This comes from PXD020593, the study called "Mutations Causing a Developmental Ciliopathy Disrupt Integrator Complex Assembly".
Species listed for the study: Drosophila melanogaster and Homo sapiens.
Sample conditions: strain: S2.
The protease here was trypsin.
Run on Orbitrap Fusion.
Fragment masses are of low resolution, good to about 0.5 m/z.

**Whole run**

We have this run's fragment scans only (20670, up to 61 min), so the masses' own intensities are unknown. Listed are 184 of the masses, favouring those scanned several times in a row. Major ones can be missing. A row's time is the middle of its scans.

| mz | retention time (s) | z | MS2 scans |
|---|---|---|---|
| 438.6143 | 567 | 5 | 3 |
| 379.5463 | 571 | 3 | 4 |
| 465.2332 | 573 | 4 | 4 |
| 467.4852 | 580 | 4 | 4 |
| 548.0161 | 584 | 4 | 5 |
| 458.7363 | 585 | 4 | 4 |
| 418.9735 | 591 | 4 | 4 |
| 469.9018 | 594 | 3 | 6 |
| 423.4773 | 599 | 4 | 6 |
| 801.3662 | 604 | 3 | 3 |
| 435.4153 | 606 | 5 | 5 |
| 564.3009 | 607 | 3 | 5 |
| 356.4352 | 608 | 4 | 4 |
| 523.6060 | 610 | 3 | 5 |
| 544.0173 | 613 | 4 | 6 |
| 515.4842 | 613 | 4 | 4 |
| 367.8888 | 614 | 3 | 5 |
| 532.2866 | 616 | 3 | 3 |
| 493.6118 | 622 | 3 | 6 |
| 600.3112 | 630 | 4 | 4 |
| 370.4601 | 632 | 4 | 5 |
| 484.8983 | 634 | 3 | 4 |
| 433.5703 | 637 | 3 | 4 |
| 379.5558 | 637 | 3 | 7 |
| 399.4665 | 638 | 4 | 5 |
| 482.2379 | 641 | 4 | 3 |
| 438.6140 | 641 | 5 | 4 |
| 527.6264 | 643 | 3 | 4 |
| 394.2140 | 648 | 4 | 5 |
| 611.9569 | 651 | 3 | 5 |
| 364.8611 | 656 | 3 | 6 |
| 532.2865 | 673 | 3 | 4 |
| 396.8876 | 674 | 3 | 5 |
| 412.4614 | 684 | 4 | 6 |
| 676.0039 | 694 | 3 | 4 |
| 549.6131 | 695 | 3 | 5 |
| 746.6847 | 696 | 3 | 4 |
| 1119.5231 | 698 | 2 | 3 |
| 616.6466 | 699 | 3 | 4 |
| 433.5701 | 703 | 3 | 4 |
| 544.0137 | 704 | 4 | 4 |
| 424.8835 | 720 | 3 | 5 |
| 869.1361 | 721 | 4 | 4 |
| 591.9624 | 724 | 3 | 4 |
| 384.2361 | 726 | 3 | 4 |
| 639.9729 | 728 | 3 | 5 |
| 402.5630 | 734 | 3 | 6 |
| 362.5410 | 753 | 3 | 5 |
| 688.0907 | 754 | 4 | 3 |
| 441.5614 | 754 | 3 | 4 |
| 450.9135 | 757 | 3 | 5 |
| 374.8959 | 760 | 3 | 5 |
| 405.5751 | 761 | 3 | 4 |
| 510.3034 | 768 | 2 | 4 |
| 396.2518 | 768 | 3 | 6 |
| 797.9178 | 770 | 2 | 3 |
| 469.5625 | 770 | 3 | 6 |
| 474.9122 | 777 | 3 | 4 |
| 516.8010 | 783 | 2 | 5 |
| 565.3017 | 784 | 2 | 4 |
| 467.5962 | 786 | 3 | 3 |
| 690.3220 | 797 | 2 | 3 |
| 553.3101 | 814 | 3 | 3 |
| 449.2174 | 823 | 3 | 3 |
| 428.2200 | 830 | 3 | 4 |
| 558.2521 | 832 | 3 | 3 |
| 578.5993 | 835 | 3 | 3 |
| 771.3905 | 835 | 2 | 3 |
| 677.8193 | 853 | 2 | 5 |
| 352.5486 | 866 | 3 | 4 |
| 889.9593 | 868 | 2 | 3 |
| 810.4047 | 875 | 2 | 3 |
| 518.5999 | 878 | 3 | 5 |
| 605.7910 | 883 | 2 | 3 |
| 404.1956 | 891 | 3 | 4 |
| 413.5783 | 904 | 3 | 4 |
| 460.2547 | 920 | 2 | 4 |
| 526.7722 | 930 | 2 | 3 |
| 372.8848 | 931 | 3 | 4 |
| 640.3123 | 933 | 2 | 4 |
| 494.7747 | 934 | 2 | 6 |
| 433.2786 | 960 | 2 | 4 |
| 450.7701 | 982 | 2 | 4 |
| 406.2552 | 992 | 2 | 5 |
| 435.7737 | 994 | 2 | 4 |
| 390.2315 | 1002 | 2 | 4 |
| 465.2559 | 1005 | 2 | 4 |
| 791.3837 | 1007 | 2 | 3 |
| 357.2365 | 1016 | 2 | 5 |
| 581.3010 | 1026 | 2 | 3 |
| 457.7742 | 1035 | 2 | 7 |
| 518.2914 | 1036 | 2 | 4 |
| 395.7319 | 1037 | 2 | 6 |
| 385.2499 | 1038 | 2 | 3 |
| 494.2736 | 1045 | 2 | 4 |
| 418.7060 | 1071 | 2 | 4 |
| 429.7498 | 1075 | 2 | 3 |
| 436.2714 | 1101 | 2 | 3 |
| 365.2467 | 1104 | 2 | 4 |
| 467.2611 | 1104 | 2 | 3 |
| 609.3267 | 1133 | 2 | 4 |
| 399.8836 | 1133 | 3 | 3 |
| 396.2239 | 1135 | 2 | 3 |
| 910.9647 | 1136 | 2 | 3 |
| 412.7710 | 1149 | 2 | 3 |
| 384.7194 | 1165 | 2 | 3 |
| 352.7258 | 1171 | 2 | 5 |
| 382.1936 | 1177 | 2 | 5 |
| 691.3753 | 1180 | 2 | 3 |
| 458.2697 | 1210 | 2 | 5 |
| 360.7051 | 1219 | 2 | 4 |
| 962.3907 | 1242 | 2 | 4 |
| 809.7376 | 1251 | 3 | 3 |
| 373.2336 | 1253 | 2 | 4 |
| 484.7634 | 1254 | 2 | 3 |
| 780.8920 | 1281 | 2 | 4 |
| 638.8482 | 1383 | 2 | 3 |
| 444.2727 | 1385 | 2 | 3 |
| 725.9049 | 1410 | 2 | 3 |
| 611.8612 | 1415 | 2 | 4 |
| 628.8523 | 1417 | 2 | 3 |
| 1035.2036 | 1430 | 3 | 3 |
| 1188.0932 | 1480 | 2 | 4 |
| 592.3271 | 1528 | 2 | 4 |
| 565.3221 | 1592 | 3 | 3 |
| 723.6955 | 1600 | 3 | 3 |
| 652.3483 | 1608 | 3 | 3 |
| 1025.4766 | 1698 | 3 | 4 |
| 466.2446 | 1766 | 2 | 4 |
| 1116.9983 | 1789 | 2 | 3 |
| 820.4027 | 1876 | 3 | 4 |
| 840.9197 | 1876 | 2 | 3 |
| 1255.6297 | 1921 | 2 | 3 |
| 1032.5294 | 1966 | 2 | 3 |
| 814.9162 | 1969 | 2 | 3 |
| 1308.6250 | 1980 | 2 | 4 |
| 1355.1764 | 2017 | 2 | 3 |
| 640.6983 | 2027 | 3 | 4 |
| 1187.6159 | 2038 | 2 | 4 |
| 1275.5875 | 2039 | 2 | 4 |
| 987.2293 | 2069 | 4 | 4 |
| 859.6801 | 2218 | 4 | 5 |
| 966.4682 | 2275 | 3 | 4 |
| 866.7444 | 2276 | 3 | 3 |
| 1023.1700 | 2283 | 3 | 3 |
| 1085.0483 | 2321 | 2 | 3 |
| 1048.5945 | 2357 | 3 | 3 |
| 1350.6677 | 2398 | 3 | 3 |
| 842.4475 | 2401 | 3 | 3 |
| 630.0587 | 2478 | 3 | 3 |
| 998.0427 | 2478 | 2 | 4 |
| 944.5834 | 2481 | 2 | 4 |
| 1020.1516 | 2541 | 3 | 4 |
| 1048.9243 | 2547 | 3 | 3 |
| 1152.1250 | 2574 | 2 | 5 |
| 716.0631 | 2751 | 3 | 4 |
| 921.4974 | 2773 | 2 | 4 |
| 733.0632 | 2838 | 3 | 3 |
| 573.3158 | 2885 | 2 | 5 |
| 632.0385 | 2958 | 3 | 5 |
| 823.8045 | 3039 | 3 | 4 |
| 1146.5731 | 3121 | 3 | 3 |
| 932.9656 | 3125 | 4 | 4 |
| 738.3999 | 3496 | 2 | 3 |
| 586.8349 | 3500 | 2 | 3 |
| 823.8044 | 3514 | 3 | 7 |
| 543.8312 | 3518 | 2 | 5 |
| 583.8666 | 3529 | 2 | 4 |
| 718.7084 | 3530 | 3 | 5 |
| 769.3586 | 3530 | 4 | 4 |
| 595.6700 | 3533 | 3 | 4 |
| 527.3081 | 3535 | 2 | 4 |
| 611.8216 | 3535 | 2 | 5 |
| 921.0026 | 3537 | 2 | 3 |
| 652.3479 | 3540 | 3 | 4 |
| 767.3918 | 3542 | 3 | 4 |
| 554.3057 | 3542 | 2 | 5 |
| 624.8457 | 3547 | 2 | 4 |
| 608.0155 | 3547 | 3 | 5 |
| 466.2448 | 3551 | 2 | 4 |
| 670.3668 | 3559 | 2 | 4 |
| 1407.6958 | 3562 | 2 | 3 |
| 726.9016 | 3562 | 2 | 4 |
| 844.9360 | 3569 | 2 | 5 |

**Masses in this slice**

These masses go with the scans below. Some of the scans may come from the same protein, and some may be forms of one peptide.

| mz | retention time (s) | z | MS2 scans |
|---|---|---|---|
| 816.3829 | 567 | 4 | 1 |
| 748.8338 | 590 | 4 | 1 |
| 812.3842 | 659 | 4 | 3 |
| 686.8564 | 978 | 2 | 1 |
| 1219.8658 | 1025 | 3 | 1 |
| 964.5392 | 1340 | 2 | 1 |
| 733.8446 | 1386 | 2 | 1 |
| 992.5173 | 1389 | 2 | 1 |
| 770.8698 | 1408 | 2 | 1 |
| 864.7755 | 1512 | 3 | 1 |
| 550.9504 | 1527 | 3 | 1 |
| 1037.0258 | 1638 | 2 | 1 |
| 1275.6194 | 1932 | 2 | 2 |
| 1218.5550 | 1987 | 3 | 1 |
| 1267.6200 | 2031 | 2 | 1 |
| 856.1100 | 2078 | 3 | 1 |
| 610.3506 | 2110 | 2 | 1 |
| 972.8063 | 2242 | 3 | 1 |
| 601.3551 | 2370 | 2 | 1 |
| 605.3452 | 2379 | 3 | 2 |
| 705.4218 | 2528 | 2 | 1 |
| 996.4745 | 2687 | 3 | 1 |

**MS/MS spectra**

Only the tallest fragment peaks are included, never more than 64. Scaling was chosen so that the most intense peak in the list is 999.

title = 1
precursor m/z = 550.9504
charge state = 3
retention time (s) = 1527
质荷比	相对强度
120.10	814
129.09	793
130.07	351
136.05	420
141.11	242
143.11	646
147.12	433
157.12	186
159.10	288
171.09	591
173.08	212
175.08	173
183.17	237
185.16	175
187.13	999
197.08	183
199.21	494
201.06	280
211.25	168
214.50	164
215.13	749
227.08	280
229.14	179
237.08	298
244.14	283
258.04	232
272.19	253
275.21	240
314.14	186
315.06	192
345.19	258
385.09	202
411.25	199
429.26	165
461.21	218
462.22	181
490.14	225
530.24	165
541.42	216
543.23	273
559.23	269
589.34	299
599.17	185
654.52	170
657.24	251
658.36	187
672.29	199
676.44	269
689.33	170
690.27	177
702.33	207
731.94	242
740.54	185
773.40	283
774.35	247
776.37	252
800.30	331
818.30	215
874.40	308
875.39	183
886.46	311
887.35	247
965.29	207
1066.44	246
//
First choice: VAEGVETFEDIWKK
Posterior probability: 0.99
Fragment ions:
  147.12 y1
  275.21 y2
  461.21 y3
  689.33 y5
  345.19 y5++
  818.30 y6
  1066.44 y8
  676.44 y11++
  776.37 y13++
  171.09 b2
  129.09 y1-H2O
  672.29 y5-NH3
  530.24 b10-H2O++
  143.11 a2
  272.19 a3
  120.10 imm F
  159.10 imm W

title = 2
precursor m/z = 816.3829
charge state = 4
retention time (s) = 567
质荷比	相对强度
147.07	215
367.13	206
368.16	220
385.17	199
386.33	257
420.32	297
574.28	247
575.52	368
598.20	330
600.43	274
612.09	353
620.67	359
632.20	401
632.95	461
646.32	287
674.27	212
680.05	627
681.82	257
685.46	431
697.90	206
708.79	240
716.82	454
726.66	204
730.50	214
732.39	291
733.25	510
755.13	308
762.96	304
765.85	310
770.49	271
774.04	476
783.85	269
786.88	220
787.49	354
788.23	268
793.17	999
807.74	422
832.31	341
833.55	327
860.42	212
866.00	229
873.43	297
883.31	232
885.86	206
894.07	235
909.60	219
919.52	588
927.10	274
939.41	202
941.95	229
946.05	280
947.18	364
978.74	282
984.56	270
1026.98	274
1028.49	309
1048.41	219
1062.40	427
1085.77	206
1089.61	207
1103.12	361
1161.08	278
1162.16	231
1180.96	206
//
First choice: KVSNTASTTSHM[+15.9949]TTTNSSNSSTTSVTTQQQK via the M+1 peak
Posterior probability: 0.70
Could also be: KVSNTASTTSHM[+15.9949]TTTNSSN[+0.9840]SSTTSVTTQQQK (0.10)
Fragment ions under the best match:
  147.07 y1
  632.20 y5
  733.25 y6
  367.13 y6++
  832.31 y7
  919.52 y8
  681.82 b13++
  732.39 b14++
  883.31 b17++
  927.10 b18++
  685.46 b20+++
  385.17 y3-H2O

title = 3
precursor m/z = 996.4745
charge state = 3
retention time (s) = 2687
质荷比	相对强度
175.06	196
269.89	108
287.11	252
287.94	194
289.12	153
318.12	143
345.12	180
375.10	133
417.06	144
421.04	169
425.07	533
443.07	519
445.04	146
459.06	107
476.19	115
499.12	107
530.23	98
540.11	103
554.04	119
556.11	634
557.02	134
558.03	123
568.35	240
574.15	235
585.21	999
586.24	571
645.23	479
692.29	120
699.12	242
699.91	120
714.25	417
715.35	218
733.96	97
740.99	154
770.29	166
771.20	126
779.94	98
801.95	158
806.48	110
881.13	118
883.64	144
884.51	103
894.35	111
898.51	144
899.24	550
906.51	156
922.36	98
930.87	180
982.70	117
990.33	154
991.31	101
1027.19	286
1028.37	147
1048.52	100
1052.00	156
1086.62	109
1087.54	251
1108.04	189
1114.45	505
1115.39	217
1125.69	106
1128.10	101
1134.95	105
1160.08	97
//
First choice: [+42.0106]-MLSSLASYLFGSATSDSISQEANPAQNR
Posterior probability: 0.99
Fragment ions:
  175.06 y1
  417.06 y3
  585.21 y5
  699.12 y6
  770.29 y7
  899.24 y8
  1114.45 y10
  287.11 b2
  574.15 b5
  645.23 b6
  779.94 b15++
  881.13 b17++
  443.07 b4-H2O
  556.11 b5-H2O
  714.25 b7-H2O
  557.02 b5-H2O isotope
  715.35 b7-H2O isotope
  1115.39 y10 isotope

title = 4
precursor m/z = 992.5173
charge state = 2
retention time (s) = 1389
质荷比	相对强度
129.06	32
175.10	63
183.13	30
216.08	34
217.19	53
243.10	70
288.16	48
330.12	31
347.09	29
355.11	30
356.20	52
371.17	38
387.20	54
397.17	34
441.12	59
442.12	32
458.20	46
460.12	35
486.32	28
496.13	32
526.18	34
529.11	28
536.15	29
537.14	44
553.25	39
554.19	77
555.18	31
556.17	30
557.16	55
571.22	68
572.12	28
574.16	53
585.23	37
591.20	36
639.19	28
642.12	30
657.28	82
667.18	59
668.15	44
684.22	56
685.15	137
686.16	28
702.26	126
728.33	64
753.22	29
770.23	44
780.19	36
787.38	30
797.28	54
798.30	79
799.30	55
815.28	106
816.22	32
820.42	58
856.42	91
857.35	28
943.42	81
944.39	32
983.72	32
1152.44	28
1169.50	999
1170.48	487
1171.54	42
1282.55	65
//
First choice: MLSGANQLPESGAAGNVVIR
Posterior probability: 0.99
Fragment ions:
  175.10 y1
  288.16 y2
  387.20 y3
  486.32 y4
  657.28 y6
  728.33 y7
  856.42 y9
  943.42 y10
  1169.50 y12
  585.23 y12++
  1282.55 y13
  460.12 b5
  574.16 b6
  702.26 b7
  815.28 b8
  639.19 y6-H2O
  1152.44 y12-NH3
  371.17 b4-H2O
  557.16 b6-NH3
  684.22 b7-H2O
  685.15 b7-NH3
  797.28 b8-H2O
  798.30 b8-NH3
  787.38 a8
  686.16 b7-NH3 isotope
  816.22 b8 isotope
  857.35 y9 isotope
  944.39 y10 isotope
  1170.48 y12 isotope

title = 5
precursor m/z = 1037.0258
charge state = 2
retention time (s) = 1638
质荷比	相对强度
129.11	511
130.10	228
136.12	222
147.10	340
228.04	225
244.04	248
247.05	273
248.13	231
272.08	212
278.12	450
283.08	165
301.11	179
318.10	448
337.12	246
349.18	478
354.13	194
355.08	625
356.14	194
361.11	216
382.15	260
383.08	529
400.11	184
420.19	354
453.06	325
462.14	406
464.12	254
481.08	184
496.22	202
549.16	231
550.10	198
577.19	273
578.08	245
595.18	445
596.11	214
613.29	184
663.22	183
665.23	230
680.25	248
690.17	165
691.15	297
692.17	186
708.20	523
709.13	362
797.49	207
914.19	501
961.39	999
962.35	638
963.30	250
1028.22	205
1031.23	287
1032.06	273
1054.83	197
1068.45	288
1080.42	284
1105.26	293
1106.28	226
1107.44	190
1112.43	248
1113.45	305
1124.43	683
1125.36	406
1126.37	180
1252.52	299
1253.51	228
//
First choice: MDAYNIIKYPLTTEAAMK
Posterior probability: 0.99
Fragment ions:
  147.10 y1
  278.12 y2
  349.18 y3
  420.19 y4
  549.16 y5
  961.39 y9
  1124.43 y10
  1252.52 y11
  914.19 y16++
  247.05 b2
  318.10 b3
  481.08 b4
  595.18 b5
  708.20 b6
  1112.43 b9
  129.11 y1-H2O
  577.19 b5-H2O
  690.17 b6-H2O
  691.15 b6-NH3
  680.25 a6
  1028.22 p-H2O++
  136.12 imm Y
  596.11 b5 isotope
  962.35 y9 isotope
  1125.36 y10 isotope
  1253.51 y11 isotope

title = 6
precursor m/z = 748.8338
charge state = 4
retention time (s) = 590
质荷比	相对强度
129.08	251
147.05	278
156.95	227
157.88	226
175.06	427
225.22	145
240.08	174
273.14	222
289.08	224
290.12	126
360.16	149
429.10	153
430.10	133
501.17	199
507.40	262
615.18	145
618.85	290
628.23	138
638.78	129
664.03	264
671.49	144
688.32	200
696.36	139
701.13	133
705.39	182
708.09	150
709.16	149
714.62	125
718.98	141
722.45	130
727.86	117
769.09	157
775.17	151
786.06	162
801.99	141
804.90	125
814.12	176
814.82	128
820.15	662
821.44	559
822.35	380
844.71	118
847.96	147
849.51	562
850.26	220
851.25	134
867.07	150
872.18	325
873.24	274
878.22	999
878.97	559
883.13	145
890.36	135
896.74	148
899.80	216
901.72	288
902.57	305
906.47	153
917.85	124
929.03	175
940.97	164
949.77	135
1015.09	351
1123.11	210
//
First choice: SSNASSSQSQEEKPTSQLN[+0.9840]NHQDASSSR
Posterior probability: 0.30
Could also be: SSN[+0.9840]ASSSQSQEEKPTSQLNNHQDASSSR (0.15); SSNASSSQ[+0.9840]SQEEKPTSQLNNHQDASSSR (0.10); SSNASSSQSQ[+0.9840]EEKPTSQLNNHQDASSSR (0.10)
The site of the modification is ambiguous.
Fragment ions under the best match:
  507.40 y5
  501.17 y9++
  1015.09 y18++
  849.51 y23+++
  902.57 y25+++
  289.08 b3
  360.16 b4
  775.17 b15++
  429.10 b5-H2O
  147.05 a2
  156.95 b2-H2O or y1-H2O
  175.06 y1 or b2

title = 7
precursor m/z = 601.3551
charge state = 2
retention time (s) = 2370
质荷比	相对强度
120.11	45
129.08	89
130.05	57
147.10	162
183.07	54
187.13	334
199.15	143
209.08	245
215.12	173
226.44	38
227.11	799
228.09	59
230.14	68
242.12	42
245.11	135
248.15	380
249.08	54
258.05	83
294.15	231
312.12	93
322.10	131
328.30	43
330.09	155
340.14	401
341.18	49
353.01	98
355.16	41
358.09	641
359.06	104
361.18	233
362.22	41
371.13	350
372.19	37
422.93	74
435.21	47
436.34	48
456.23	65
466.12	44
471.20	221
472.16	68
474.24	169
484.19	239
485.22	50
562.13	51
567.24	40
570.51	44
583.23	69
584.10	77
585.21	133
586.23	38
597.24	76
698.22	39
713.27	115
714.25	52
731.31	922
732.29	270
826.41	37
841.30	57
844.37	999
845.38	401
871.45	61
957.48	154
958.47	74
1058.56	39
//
First choice: [+42.0106]-TTLIEQLITK
Posterior probability: 0.99
Fragment ions:
  147.10 y1
  248.15 y2
  361.18 y3
  474.24 y4
  731.31 y6
  844.37 y7
  957.48 y8
  1058.56 y9
  245.11 b2
  358.09 b3
  471.20 b4
  841.30 b7
  129.08 y1-H2O
  230.14 y2-H2O
  456.23 y4-H2O
  585.21 y5-NH3
  713.27 y6-H2O
  826.41 y7-H2O
  227.11 b2-H2O
  340.14 b3-H2O
  583.23 b5-NH3
  330.09 a3
  359.06 b3 isotope
  362.22 y3 isotope
  472.16 b4 isotope
  586.23 y5-NH3 isotope
  732.29 y6 isotope
  845.38 y7 isotope
  958.47 y8 isotope

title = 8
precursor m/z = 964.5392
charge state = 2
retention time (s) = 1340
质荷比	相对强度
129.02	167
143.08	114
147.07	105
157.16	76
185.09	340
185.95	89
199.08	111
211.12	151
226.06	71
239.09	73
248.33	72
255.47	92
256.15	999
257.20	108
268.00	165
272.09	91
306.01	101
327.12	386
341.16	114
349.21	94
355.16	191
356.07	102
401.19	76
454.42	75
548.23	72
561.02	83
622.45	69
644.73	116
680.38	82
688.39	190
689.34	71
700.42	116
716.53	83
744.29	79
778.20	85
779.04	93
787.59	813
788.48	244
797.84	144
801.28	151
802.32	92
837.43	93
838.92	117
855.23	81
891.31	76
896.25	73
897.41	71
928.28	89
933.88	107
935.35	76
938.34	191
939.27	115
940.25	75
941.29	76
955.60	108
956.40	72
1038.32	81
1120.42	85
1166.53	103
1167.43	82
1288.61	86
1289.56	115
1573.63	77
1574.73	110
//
First choice: LAAVPTSPATQTTQLVTTK
Posterior probability: 0.99
Fragment ions:
  147.07 y1
  248.33 y2
  349.21 y3
  561.02 y10++
  1288.61 y12
  644.73 y12++
  688.39 y13++
  1573.63 y15
  787.59 y15++
  185.09 b2
  256.15 b3
  355.16 b4
  129.02 y1-H2O
  239.09 b3-NH3
  622.45 b7-H2O
  157.16 a2
  327.12 a4
  1120.42 y10 or b12-H2O
  955.60 p-H2O++

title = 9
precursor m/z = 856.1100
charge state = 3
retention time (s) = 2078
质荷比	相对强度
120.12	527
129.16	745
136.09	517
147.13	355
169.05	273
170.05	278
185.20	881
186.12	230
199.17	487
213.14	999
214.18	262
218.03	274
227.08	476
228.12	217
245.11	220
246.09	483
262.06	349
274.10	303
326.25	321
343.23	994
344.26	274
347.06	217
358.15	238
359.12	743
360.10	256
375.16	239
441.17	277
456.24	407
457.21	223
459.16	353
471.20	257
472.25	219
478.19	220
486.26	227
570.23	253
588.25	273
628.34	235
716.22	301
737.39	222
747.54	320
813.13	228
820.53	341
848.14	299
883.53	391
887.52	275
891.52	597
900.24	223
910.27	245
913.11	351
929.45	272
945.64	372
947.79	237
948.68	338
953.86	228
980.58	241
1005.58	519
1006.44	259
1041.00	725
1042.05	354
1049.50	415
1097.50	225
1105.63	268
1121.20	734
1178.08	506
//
First choice: IVLC[+57.0215]ADLASC[+57.0215]MIGIAFDKEQALK
Posterior probability: 0.99
Fragment ions:
  147.13 y1
  459.16 y4
  588.25 y5
  716.22 y6
  1049.50 y9
  891.52 y16++
  947.79 y17++
  1005.58 y18++
  1041.00 y19++
  1121.20 y20++
  1178.08 y21++
  213.14 b2
  326.25 b3
  486.26 b4
  129.16 y1-H2O
  441.17 y4-H2O
  570.23 y5-H2O
  185.20 a2
  120.12 imm F

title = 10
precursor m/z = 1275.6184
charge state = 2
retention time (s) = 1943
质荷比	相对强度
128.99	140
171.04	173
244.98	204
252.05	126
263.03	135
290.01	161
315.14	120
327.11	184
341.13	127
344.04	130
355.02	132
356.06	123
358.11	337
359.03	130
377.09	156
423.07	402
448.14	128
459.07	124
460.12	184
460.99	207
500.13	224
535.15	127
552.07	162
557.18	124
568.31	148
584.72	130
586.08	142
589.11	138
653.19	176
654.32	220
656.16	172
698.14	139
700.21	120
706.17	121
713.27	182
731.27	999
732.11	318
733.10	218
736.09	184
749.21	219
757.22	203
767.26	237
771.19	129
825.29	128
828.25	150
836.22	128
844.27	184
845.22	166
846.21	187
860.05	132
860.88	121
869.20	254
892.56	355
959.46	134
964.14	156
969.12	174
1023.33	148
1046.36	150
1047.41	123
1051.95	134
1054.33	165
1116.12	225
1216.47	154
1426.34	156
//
First choice: VYC[+57.0215]ESQPM[+15.9949]LPLGLSDIPGEAMVK
Posterior probability: 0.99
Fragment ions:
  377.09 y3
  448.14 y4
  731.27 y7
  844.27 y8
  959.46 y9
  1046.36 y10
  1216.47 y12
  892.56 y17++
  263.03 b2
  423.07 b3
  552.07 b4
  767.26 b6
  128.99 y1-H2O
  713.27 y7-H2O
  244.98 b2-H2O
  749.21 b6-H2O
  846.21 b7-H2O
  836.22 a7
  732.11 y7 isotope
  1047.41 y10 isotope

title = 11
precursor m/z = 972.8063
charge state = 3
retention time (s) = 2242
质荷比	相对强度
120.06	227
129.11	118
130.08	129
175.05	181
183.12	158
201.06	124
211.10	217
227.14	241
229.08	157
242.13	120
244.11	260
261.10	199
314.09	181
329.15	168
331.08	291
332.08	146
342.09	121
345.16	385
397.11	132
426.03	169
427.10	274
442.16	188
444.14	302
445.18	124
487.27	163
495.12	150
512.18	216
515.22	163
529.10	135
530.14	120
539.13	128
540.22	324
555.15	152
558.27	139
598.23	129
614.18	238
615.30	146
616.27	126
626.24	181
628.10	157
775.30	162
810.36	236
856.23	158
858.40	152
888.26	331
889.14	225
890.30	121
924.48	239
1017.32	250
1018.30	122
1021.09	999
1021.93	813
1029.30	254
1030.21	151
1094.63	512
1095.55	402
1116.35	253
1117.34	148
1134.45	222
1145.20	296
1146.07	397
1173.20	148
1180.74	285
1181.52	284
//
First choice: LSQDLATFPSEQLAWIVEHC[+57.0215]MDGIR
Posterior probability: 0.99
Fragment ions:
  175.05 y1
  345.16 y3
  888.26 y7
  1017.32 y8
  1116.35 y9
  1021.09 y17++
  1094.63 y18++
  1145.20 y19++
  1180.74 y20++
  201.06 b2
  329.15 b3
  444.14 b4
  442.16 y4-H2O
  183.12 b2-H2O
  427.10 b4-NH3
  540.22 b5-NH3
  120.06 imm F
  445.18 b4 isotope
  889.14 y7 isotope
  1018.30 y8 isotope
  1117.34 y9 isotope

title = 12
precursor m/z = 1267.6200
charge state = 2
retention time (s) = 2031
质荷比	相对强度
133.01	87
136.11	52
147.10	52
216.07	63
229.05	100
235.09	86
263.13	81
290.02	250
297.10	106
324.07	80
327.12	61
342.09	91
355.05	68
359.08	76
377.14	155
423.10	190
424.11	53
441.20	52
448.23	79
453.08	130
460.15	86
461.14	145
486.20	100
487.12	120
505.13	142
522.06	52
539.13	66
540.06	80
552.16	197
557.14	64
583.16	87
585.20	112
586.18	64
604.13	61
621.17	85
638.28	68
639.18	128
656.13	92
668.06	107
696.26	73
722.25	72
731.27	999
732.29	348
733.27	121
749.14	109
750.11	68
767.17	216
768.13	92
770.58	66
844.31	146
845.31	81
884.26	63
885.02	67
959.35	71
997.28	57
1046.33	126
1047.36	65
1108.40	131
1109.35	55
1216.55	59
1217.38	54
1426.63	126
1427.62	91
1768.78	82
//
Relative to scan 10, the neutral mass is about 16.00 Da lighter. Shared peaks include scan 10's b6, y3, y4, y7, y8, y9, y10 and y12. Moved by the same mass, divided by the ion's charge: scan 10's y17++ to 884.26.
First choice: VYC[+57.0215]ESQPMLPLGLSDIPGEAMVK
Posterior probability: 0.99
Fragment ions:
  147.10 y1
  377.14 y3
  448.23 y4
  731.27 y7
  844.31 y8
  959.35 y9
  1046.33 y10
  1216.55 y12
  1426.63 y14
  770.58 y15++
  884.26 y17++
  263.13 b2
  423.10 b3
  552.16 b4
  639.18 b5
  767.17 b6
  1108.40 b9
  229.05 y2-NH3
  359.08 y3-H2O
  621.17 b5-H2O
  749.14 b6-H2O
  235.09 a2
  136.11 imm Y
  424.11 b3 isotope
  732.29 y7 isotope
  768.13 b6 isotope
  845.31 y8 isotope
  1047.36 y10 isotope
  1109.35 b9 isotope
  1217.38 y12 isotope
  1427.62 y14 isotope

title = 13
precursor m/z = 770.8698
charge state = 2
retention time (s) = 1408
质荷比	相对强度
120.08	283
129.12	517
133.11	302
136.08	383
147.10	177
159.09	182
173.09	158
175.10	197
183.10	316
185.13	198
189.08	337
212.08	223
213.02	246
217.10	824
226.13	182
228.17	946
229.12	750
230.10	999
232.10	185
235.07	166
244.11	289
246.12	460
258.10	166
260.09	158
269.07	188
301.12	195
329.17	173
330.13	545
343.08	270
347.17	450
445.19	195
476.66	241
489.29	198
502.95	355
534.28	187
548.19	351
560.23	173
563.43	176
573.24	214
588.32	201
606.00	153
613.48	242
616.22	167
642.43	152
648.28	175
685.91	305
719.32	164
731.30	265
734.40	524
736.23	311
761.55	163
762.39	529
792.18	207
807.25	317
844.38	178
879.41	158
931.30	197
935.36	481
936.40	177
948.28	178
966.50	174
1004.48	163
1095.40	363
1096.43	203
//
First choice: SELDKYAQC[+57.0215]VTQV
Posterior probability: 0.99
Fragment ions:
  246.12 y2
  347.17 y3
  734.40 y6
  217.10 b2
  330.13 b3
  445.19 b4
  573.24 b5
  736.23 b6
  807.25 b7
  935.36 b8
  1095.40 b9
  548.19 b9++
  648.28 b11++
  228.17 y2-H2O
  329.17 y3-H2O
  719.32 b6-NH3
  189.08 a2
  136.08 imm Y
  936.40 b8 isotope

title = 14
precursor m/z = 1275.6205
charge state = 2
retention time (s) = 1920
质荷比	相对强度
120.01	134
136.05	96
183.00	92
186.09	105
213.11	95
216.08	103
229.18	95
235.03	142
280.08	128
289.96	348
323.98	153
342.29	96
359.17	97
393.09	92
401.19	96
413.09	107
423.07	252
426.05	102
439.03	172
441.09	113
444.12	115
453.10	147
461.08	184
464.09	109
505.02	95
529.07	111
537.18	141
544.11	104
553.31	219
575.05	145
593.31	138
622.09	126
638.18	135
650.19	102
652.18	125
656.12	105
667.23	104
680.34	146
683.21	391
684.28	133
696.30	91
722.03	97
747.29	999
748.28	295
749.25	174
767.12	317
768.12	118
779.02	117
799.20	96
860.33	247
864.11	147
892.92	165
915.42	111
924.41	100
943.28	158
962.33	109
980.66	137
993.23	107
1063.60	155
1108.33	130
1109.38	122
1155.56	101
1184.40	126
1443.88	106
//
Against scan 12, the neutral mass is about 16.00 Da heavier. The peaks in common include that scan's b3, b6 and b9. Moved by the same mass: that scan's y3 to 393.09, y4 to 464.09, y7 to 747.29, y8 to 860.33.
First choice: VYC[+57.0215]ESQPMLPLGLSDIPGEAM[+15.9949]VK
Posterior probability: 0.90
Fragment ions:
  393.09 y3
  464.09 y4
  593.31 y5
  650.19 y6
  747.29 y7
  860.33 y8
  722.03 y14++
  423.07 b3
  767.12 b6
  864.11 b7
  1108.33 b9
  235.03 a2
  136.05 imm Y
  748.28 y7 isotope
  768.12 b6 isotope

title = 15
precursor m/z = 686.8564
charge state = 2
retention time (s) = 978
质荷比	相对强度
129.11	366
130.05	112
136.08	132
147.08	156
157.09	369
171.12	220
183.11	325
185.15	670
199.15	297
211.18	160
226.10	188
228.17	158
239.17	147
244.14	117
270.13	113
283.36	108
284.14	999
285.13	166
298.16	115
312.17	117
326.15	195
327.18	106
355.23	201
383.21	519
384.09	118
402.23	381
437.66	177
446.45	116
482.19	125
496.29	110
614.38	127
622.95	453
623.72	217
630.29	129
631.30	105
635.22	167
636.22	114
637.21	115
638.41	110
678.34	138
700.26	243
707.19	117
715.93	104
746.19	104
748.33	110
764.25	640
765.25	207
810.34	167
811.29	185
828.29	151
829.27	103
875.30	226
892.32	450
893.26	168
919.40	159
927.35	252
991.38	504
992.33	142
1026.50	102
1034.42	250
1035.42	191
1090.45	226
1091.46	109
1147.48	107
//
First choice: GAPLDGNISNSTVK
Posterior probability: 0.90
Fragment ions:
  147.08 y1
  635.22 y6
  748.33 y7
  919.40 y9
  1034.42 y10
  1147.48 y11
  622.95 y12++
  129.11 b2
  226.10 b3
  1026.50 b11
  228.17 y2-H2O
  1035.42 y10 isotope

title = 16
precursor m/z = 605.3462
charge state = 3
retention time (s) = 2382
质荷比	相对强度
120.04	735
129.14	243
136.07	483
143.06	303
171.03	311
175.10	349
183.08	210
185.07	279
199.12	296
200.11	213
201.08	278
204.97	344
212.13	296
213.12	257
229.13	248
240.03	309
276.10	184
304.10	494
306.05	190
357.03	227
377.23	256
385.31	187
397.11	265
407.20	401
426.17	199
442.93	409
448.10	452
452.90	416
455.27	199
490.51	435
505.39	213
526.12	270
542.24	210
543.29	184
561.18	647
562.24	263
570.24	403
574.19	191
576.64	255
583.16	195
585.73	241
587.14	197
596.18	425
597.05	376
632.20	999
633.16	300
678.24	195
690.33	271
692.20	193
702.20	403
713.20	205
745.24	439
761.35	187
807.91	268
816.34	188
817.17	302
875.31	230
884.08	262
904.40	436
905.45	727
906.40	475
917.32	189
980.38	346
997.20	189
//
First choice: AVLNEIGTVTALALAAMR
Posterior probability: 0.99
Fragment ions:
  175.10 y1
  306.05 y2
  377.23 y3
  448.10 y4
  561.18 y5
  632.20 y6
  745.24 y7
  816.34 y8
  917.32 y9
  171.03 b2
  143.06 a2
  562.24 y5 isotope
  633.16 y6 isotope

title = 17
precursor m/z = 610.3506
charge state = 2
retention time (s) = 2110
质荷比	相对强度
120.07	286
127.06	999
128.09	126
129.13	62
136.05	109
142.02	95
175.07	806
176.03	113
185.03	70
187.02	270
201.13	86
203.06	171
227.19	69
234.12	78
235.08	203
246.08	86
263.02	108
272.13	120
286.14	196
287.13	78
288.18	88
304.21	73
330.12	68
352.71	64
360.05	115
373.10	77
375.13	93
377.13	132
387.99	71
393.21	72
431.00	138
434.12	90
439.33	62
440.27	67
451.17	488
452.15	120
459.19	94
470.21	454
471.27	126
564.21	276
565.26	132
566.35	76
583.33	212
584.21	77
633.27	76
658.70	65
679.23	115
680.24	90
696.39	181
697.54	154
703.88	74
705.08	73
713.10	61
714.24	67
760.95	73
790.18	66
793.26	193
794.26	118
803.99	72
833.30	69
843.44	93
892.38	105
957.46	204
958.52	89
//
First choice: MMNFILPLLK
Posterior probability: 0.99
Fragment ions:
  373.10 y3
  470.21 y4
  583.33 y5
  696.39 y6
  843.44 y7
  957.46 y8
  263.02 b2
  377.13 b3
  360.05 b3-NH3
  235.08 a2
  120.07 imm F
  471.27 y4 isotope
  584.21 y5 isotope
  958.52 y8 isotope

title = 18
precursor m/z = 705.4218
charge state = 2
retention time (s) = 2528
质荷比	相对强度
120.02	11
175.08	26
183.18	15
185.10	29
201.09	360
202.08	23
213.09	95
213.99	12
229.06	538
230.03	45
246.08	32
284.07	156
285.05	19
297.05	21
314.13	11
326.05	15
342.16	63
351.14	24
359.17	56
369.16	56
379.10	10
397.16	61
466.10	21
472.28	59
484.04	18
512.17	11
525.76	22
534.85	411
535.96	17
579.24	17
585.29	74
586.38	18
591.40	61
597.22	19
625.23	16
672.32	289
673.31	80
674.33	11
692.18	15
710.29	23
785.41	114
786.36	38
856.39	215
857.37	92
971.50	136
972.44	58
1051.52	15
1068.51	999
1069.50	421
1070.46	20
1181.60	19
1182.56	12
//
First choice: DLLPDALSLLLAR
Posterior probability: 0.99
Fragment ions:
  175.08 y1
  246.08 y2
  359.17 y3
  472.28 y4
  585.29 y5
  672.32 y6
  785.41 y7
  856.39 y8
  971.50 y9
  1068.51 y10
  534.85 y10++
  591.40 y11++
  229.06 b2
  625.23 b6
  525.76 y10-H2O++
  201.09 a2
  314.13 a3
  710.29 a7
  586.38 y5 isotope
  673.31 y6 isotope
  786.36 y7 isotope
  857.37 y8 isotope
  972.44 y9 isotope
  1069.50 y10 isotope

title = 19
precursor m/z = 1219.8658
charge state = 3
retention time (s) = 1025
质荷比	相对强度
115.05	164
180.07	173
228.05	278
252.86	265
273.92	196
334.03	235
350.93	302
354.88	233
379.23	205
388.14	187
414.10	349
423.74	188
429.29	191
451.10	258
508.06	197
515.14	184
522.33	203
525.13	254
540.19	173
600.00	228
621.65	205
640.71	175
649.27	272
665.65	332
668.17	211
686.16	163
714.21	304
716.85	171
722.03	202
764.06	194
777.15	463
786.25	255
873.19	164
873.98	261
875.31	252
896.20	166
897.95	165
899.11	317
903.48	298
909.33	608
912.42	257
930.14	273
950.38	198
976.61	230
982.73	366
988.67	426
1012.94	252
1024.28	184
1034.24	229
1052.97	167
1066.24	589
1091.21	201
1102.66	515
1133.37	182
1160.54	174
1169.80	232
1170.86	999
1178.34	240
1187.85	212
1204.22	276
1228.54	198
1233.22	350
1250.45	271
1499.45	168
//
First choice: none found

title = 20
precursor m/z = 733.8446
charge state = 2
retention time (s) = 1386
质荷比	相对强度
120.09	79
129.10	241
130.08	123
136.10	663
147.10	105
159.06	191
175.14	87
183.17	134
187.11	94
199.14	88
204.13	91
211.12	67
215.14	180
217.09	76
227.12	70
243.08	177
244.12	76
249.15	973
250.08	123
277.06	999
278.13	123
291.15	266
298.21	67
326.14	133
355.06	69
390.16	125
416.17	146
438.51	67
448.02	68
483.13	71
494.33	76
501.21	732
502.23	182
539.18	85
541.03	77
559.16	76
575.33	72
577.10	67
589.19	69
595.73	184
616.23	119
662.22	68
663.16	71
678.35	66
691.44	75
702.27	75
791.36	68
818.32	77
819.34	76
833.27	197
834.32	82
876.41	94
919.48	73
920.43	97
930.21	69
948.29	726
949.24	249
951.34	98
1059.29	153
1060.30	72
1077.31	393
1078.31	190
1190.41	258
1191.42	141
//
First choice: unassigned

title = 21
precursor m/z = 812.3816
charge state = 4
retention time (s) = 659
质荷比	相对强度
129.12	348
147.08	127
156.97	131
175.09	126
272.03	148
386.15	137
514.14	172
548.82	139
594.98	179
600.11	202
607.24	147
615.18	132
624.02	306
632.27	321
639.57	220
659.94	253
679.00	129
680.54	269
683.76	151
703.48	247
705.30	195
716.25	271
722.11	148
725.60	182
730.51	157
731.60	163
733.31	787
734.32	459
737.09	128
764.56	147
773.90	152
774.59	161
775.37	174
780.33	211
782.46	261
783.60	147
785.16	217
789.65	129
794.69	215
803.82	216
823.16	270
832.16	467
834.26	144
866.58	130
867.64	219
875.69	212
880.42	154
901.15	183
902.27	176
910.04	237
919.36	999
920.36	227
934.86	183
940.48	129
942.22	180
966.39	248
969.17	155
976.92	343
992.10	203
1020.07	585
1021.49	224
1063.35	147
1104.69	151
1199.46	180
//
First choice: KVSN[+0.9840]TASTTSHMTTTNSSNSSTTSVTTQQQK
Posterior probability: 0.45
Could also be: KVSNTASTTSHMTTTN[+0.9840]SSNSSTTSVTTQQQK (0.15); KVSNTASTTSHMTTTNSSN[+0.9840]SSTTSVTTQQQK (0.05)
The site of the modification is ambiguous.
Fragment ions under the best match:
  147.08 y1
  632.27 y5
  733.31 y6
  919.36 y8
  705.30 y13++
  624.02 b12++
  775.37 b15++
  976.92 b19++
  1020.07 b20++
  680.54 b20+++
  1063.35 b21++
  615.18 y5-NH3
  716.25 y6-NH3
  514.14 b5-NH3 or y4-NH3
  832.16 b16++ or y7
  734.32 y6 isotope
  920.36 y8 isotope

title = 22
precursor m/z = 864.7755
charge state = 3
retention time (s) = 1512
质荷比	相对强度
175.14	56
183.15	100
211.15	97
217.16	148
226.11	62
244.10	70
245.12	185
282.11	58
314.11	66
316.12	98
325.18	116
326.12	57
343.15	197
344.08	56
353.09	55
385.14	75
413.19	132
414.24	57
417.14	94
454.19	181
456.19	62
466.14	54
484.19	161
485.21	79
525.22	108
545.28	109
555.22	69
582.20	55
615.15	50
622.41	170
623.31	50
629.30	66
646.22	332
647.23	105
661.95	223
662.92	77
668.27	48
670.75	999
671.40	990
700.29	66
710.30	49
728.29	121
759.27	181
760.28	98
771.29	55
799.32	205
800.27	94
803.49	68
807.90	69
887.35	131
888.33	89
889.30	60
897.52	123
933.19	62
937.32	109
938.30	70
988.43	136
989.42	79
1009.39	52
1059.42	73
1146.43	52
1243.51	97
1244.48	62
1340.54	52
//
First choice: MLAPSEVAPINEPPSATQITQNQR
Posterior probability: 0.99
Fragment ions:
  175.14 y1
  417.14 y3
  545.28 y4
  646.22 y5
  759.27 y6
  887.35 y7
  988.43 y8
  1059.42 y9
  1146.43 y10
  1243.51 y11
  622.41 y11++
  1340.54 y12
  670.75 y12++
  897.52 y16++
  933.19 y17++
  245.12 b2
  316.12 b3
  413.19 b4
  728.29 b7
  799.32 b8
  1009.39 b10
  661.95 y12-H2O++
  710.30 b7-H2O
  217.16 a2
  385.14 a4
  700.29 a7
  771.29 a8
  647.23 y5 isotope
  760.28 y6 isotope
  800.27 b8 isotope
  888.33 y7 isotope
  989.42 y8 isotope
  1244.48 y11 isotope

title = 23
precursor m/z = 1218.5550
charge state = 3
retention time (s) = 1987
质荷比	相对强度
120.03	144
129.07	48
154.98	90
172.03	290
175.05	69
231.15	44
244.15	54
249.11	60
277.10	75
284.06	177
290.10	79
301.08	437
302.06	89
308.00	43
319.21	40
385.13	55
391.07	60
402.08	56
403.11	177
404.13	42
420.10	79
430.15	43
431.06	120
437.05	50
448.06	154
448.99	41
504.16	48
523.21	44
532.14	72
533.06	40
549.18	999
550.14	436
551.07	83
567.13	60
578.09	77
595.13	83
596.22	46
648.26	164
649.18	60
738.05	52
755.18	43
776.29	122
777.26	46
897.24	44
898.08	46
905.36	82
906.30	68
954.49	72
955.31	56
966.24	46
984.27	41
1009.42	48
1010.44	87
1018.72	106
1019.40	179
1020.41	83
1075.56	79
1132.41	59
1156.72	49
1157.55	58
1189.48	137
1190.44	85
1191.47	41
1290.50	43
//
First choice: GNEFFC[+57.0215]EVDEDYIQDKFNLTGLNEQVPNYR
Posterior probability: 0.99
Fragment ions:
  175.05 y1
  549.18 y4
  648.26 y5
  776.29 y6
  905.36 y7
  1019.40 y8
  1132.41 y9
  1189.48 y10
  1290.50 y11
  954.49 y16++
  1018.72 y17++
  1156.72 y19++
  172.03 b2
  301.08 b3
  448.06 b4
  595.13 b5
  755.18 b6
  532.14 y4-NH3
  1009.42 y17-H2O++
  154.98 b2-NH3
  284.06 b3-NH3
  430.15 b4-H2O
  431.06 b4-NH3
  578.09 b5-NH3
  966.24 b8-NH3
  420.10 a4
  120.03 imm F
  448.99 b4 isotope
  550.14 y4 isotope
  649.18 y5 isotope
  777.26 y6 isotope
  1020.41 y8 isotope
  1190.44 y10 isotope

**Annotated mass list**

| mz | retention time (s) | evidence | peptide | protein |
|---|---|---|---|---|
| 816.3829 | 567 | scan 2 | KVSNTASTTSHM[+15.9949]TTTNSSNSSTTSVTTQQQK via the M+1 peak (modification uncertain) | cindr |
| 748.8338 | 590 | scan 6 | SSNASSSQSQEEKPTSQLN[+0.9840]NHQDASSSR (only a guess) | cindr, if the peptide is right |
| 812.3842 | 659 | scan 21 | KVSN[+0.9840]TASTTSHMTTTNSSNSSTTSVTTQQQK (only a guess) | cindr, if the peptide is right |
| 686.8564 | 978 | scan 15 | GAPLDGNISNSTVK | dom |
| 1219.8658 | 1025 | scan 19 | unknown | - |
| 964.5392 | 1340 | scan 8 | LAAVPTSPATQTTQLVTTK | dom |
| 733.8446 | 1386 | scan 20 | unknown | - |
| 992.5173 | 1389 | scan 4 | MLSGANQLPESGAAGNVVIR | cindr |
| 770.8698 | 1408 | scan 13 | SELDKYAQC[+57.0215]VTQV | cindr |
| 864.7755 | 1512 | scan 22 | MLAPSEVAPINEPPSATQITQNQR | cindr |
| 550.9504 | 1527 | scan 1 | VAEGVETFEDIWKK | Not3 |
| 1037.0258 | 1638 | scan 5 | MDAYNIIKYPLTTEAAMK | RpL23a |
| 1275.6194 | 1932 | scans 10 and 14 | VYC[+57.0215]ESQPM[+15.9949]LPLGLSDIPGEAMVK | CkIIbeta |
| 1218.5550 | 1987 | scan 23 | GNEFFC[+57.0215]EVDEDYIQDKFNLTGLNEQVPNYR | CkIIbeta |
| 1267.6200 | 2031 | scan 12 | VYC[+57.0215]ESQPMLPLGLSDIPGEAMVK | CkIIbeta |
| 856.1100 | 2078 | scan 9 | IVLC[+57.0215]ADLASC[+57.0215]MIGIAFDKEQALK | Orc6 |
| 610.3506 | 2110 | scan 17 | MMNFILPLLK | Fanci |
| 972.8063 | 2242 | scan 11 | LSQDLATFPSEQLAWIVEHC[+57.0215]MDGIR | Fanci |
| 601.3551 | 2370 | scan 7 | [+42.0106]-TTLIEQLITK | Orc6 |
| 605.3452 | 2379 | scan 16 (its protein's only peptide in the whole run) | AVLNEIGTVTALALAAMR | Apc (rests on one peptide) |
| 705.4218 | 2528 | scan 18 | DLLPDALSLLLAR | Fanci |
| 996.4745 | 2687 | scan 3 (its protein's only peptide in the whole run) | [+42.0106]-MLSSLASYLFGSATSDSISQEANPAQNR | TP53INP (rests on one peptide) |

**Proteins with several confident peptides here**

- Scans 2, 4, 13 and 22: 4 peptides of SD08724p (cindr, Q7YU85). These scans cover residues 309-363, 549-568 and 868-880 of its 880 residues. Scans 6 and 21 may belong here too.
- Scans 7 and 9: 2 peptides of Origin recognition complex subunit 6 (Orc6, Q9Y1B2). These scans cover residues 2-11 and 48-70 of its 257 residues.
- Scans 8 and 15: 2 peptides of Helicase domino (dom, Q9NDJ2). These scans cover residues 291-304 and 2640-2658 of its 3198 residues.
- Scans 10, 12, 14 and 23: 2 peptides of Casein kinase II subunit beta (CkIIbeta, P08182). These scans cover residues 18-47 and 112-134 of its 235 residues.
- Scans 11, 17 and 18: 3 peptides of Fanconi anemia group I protein homolog (Fanci, A1Z7L1). These scans cover residues 88-112, 123-135 and 480-489 of its 1481 residues.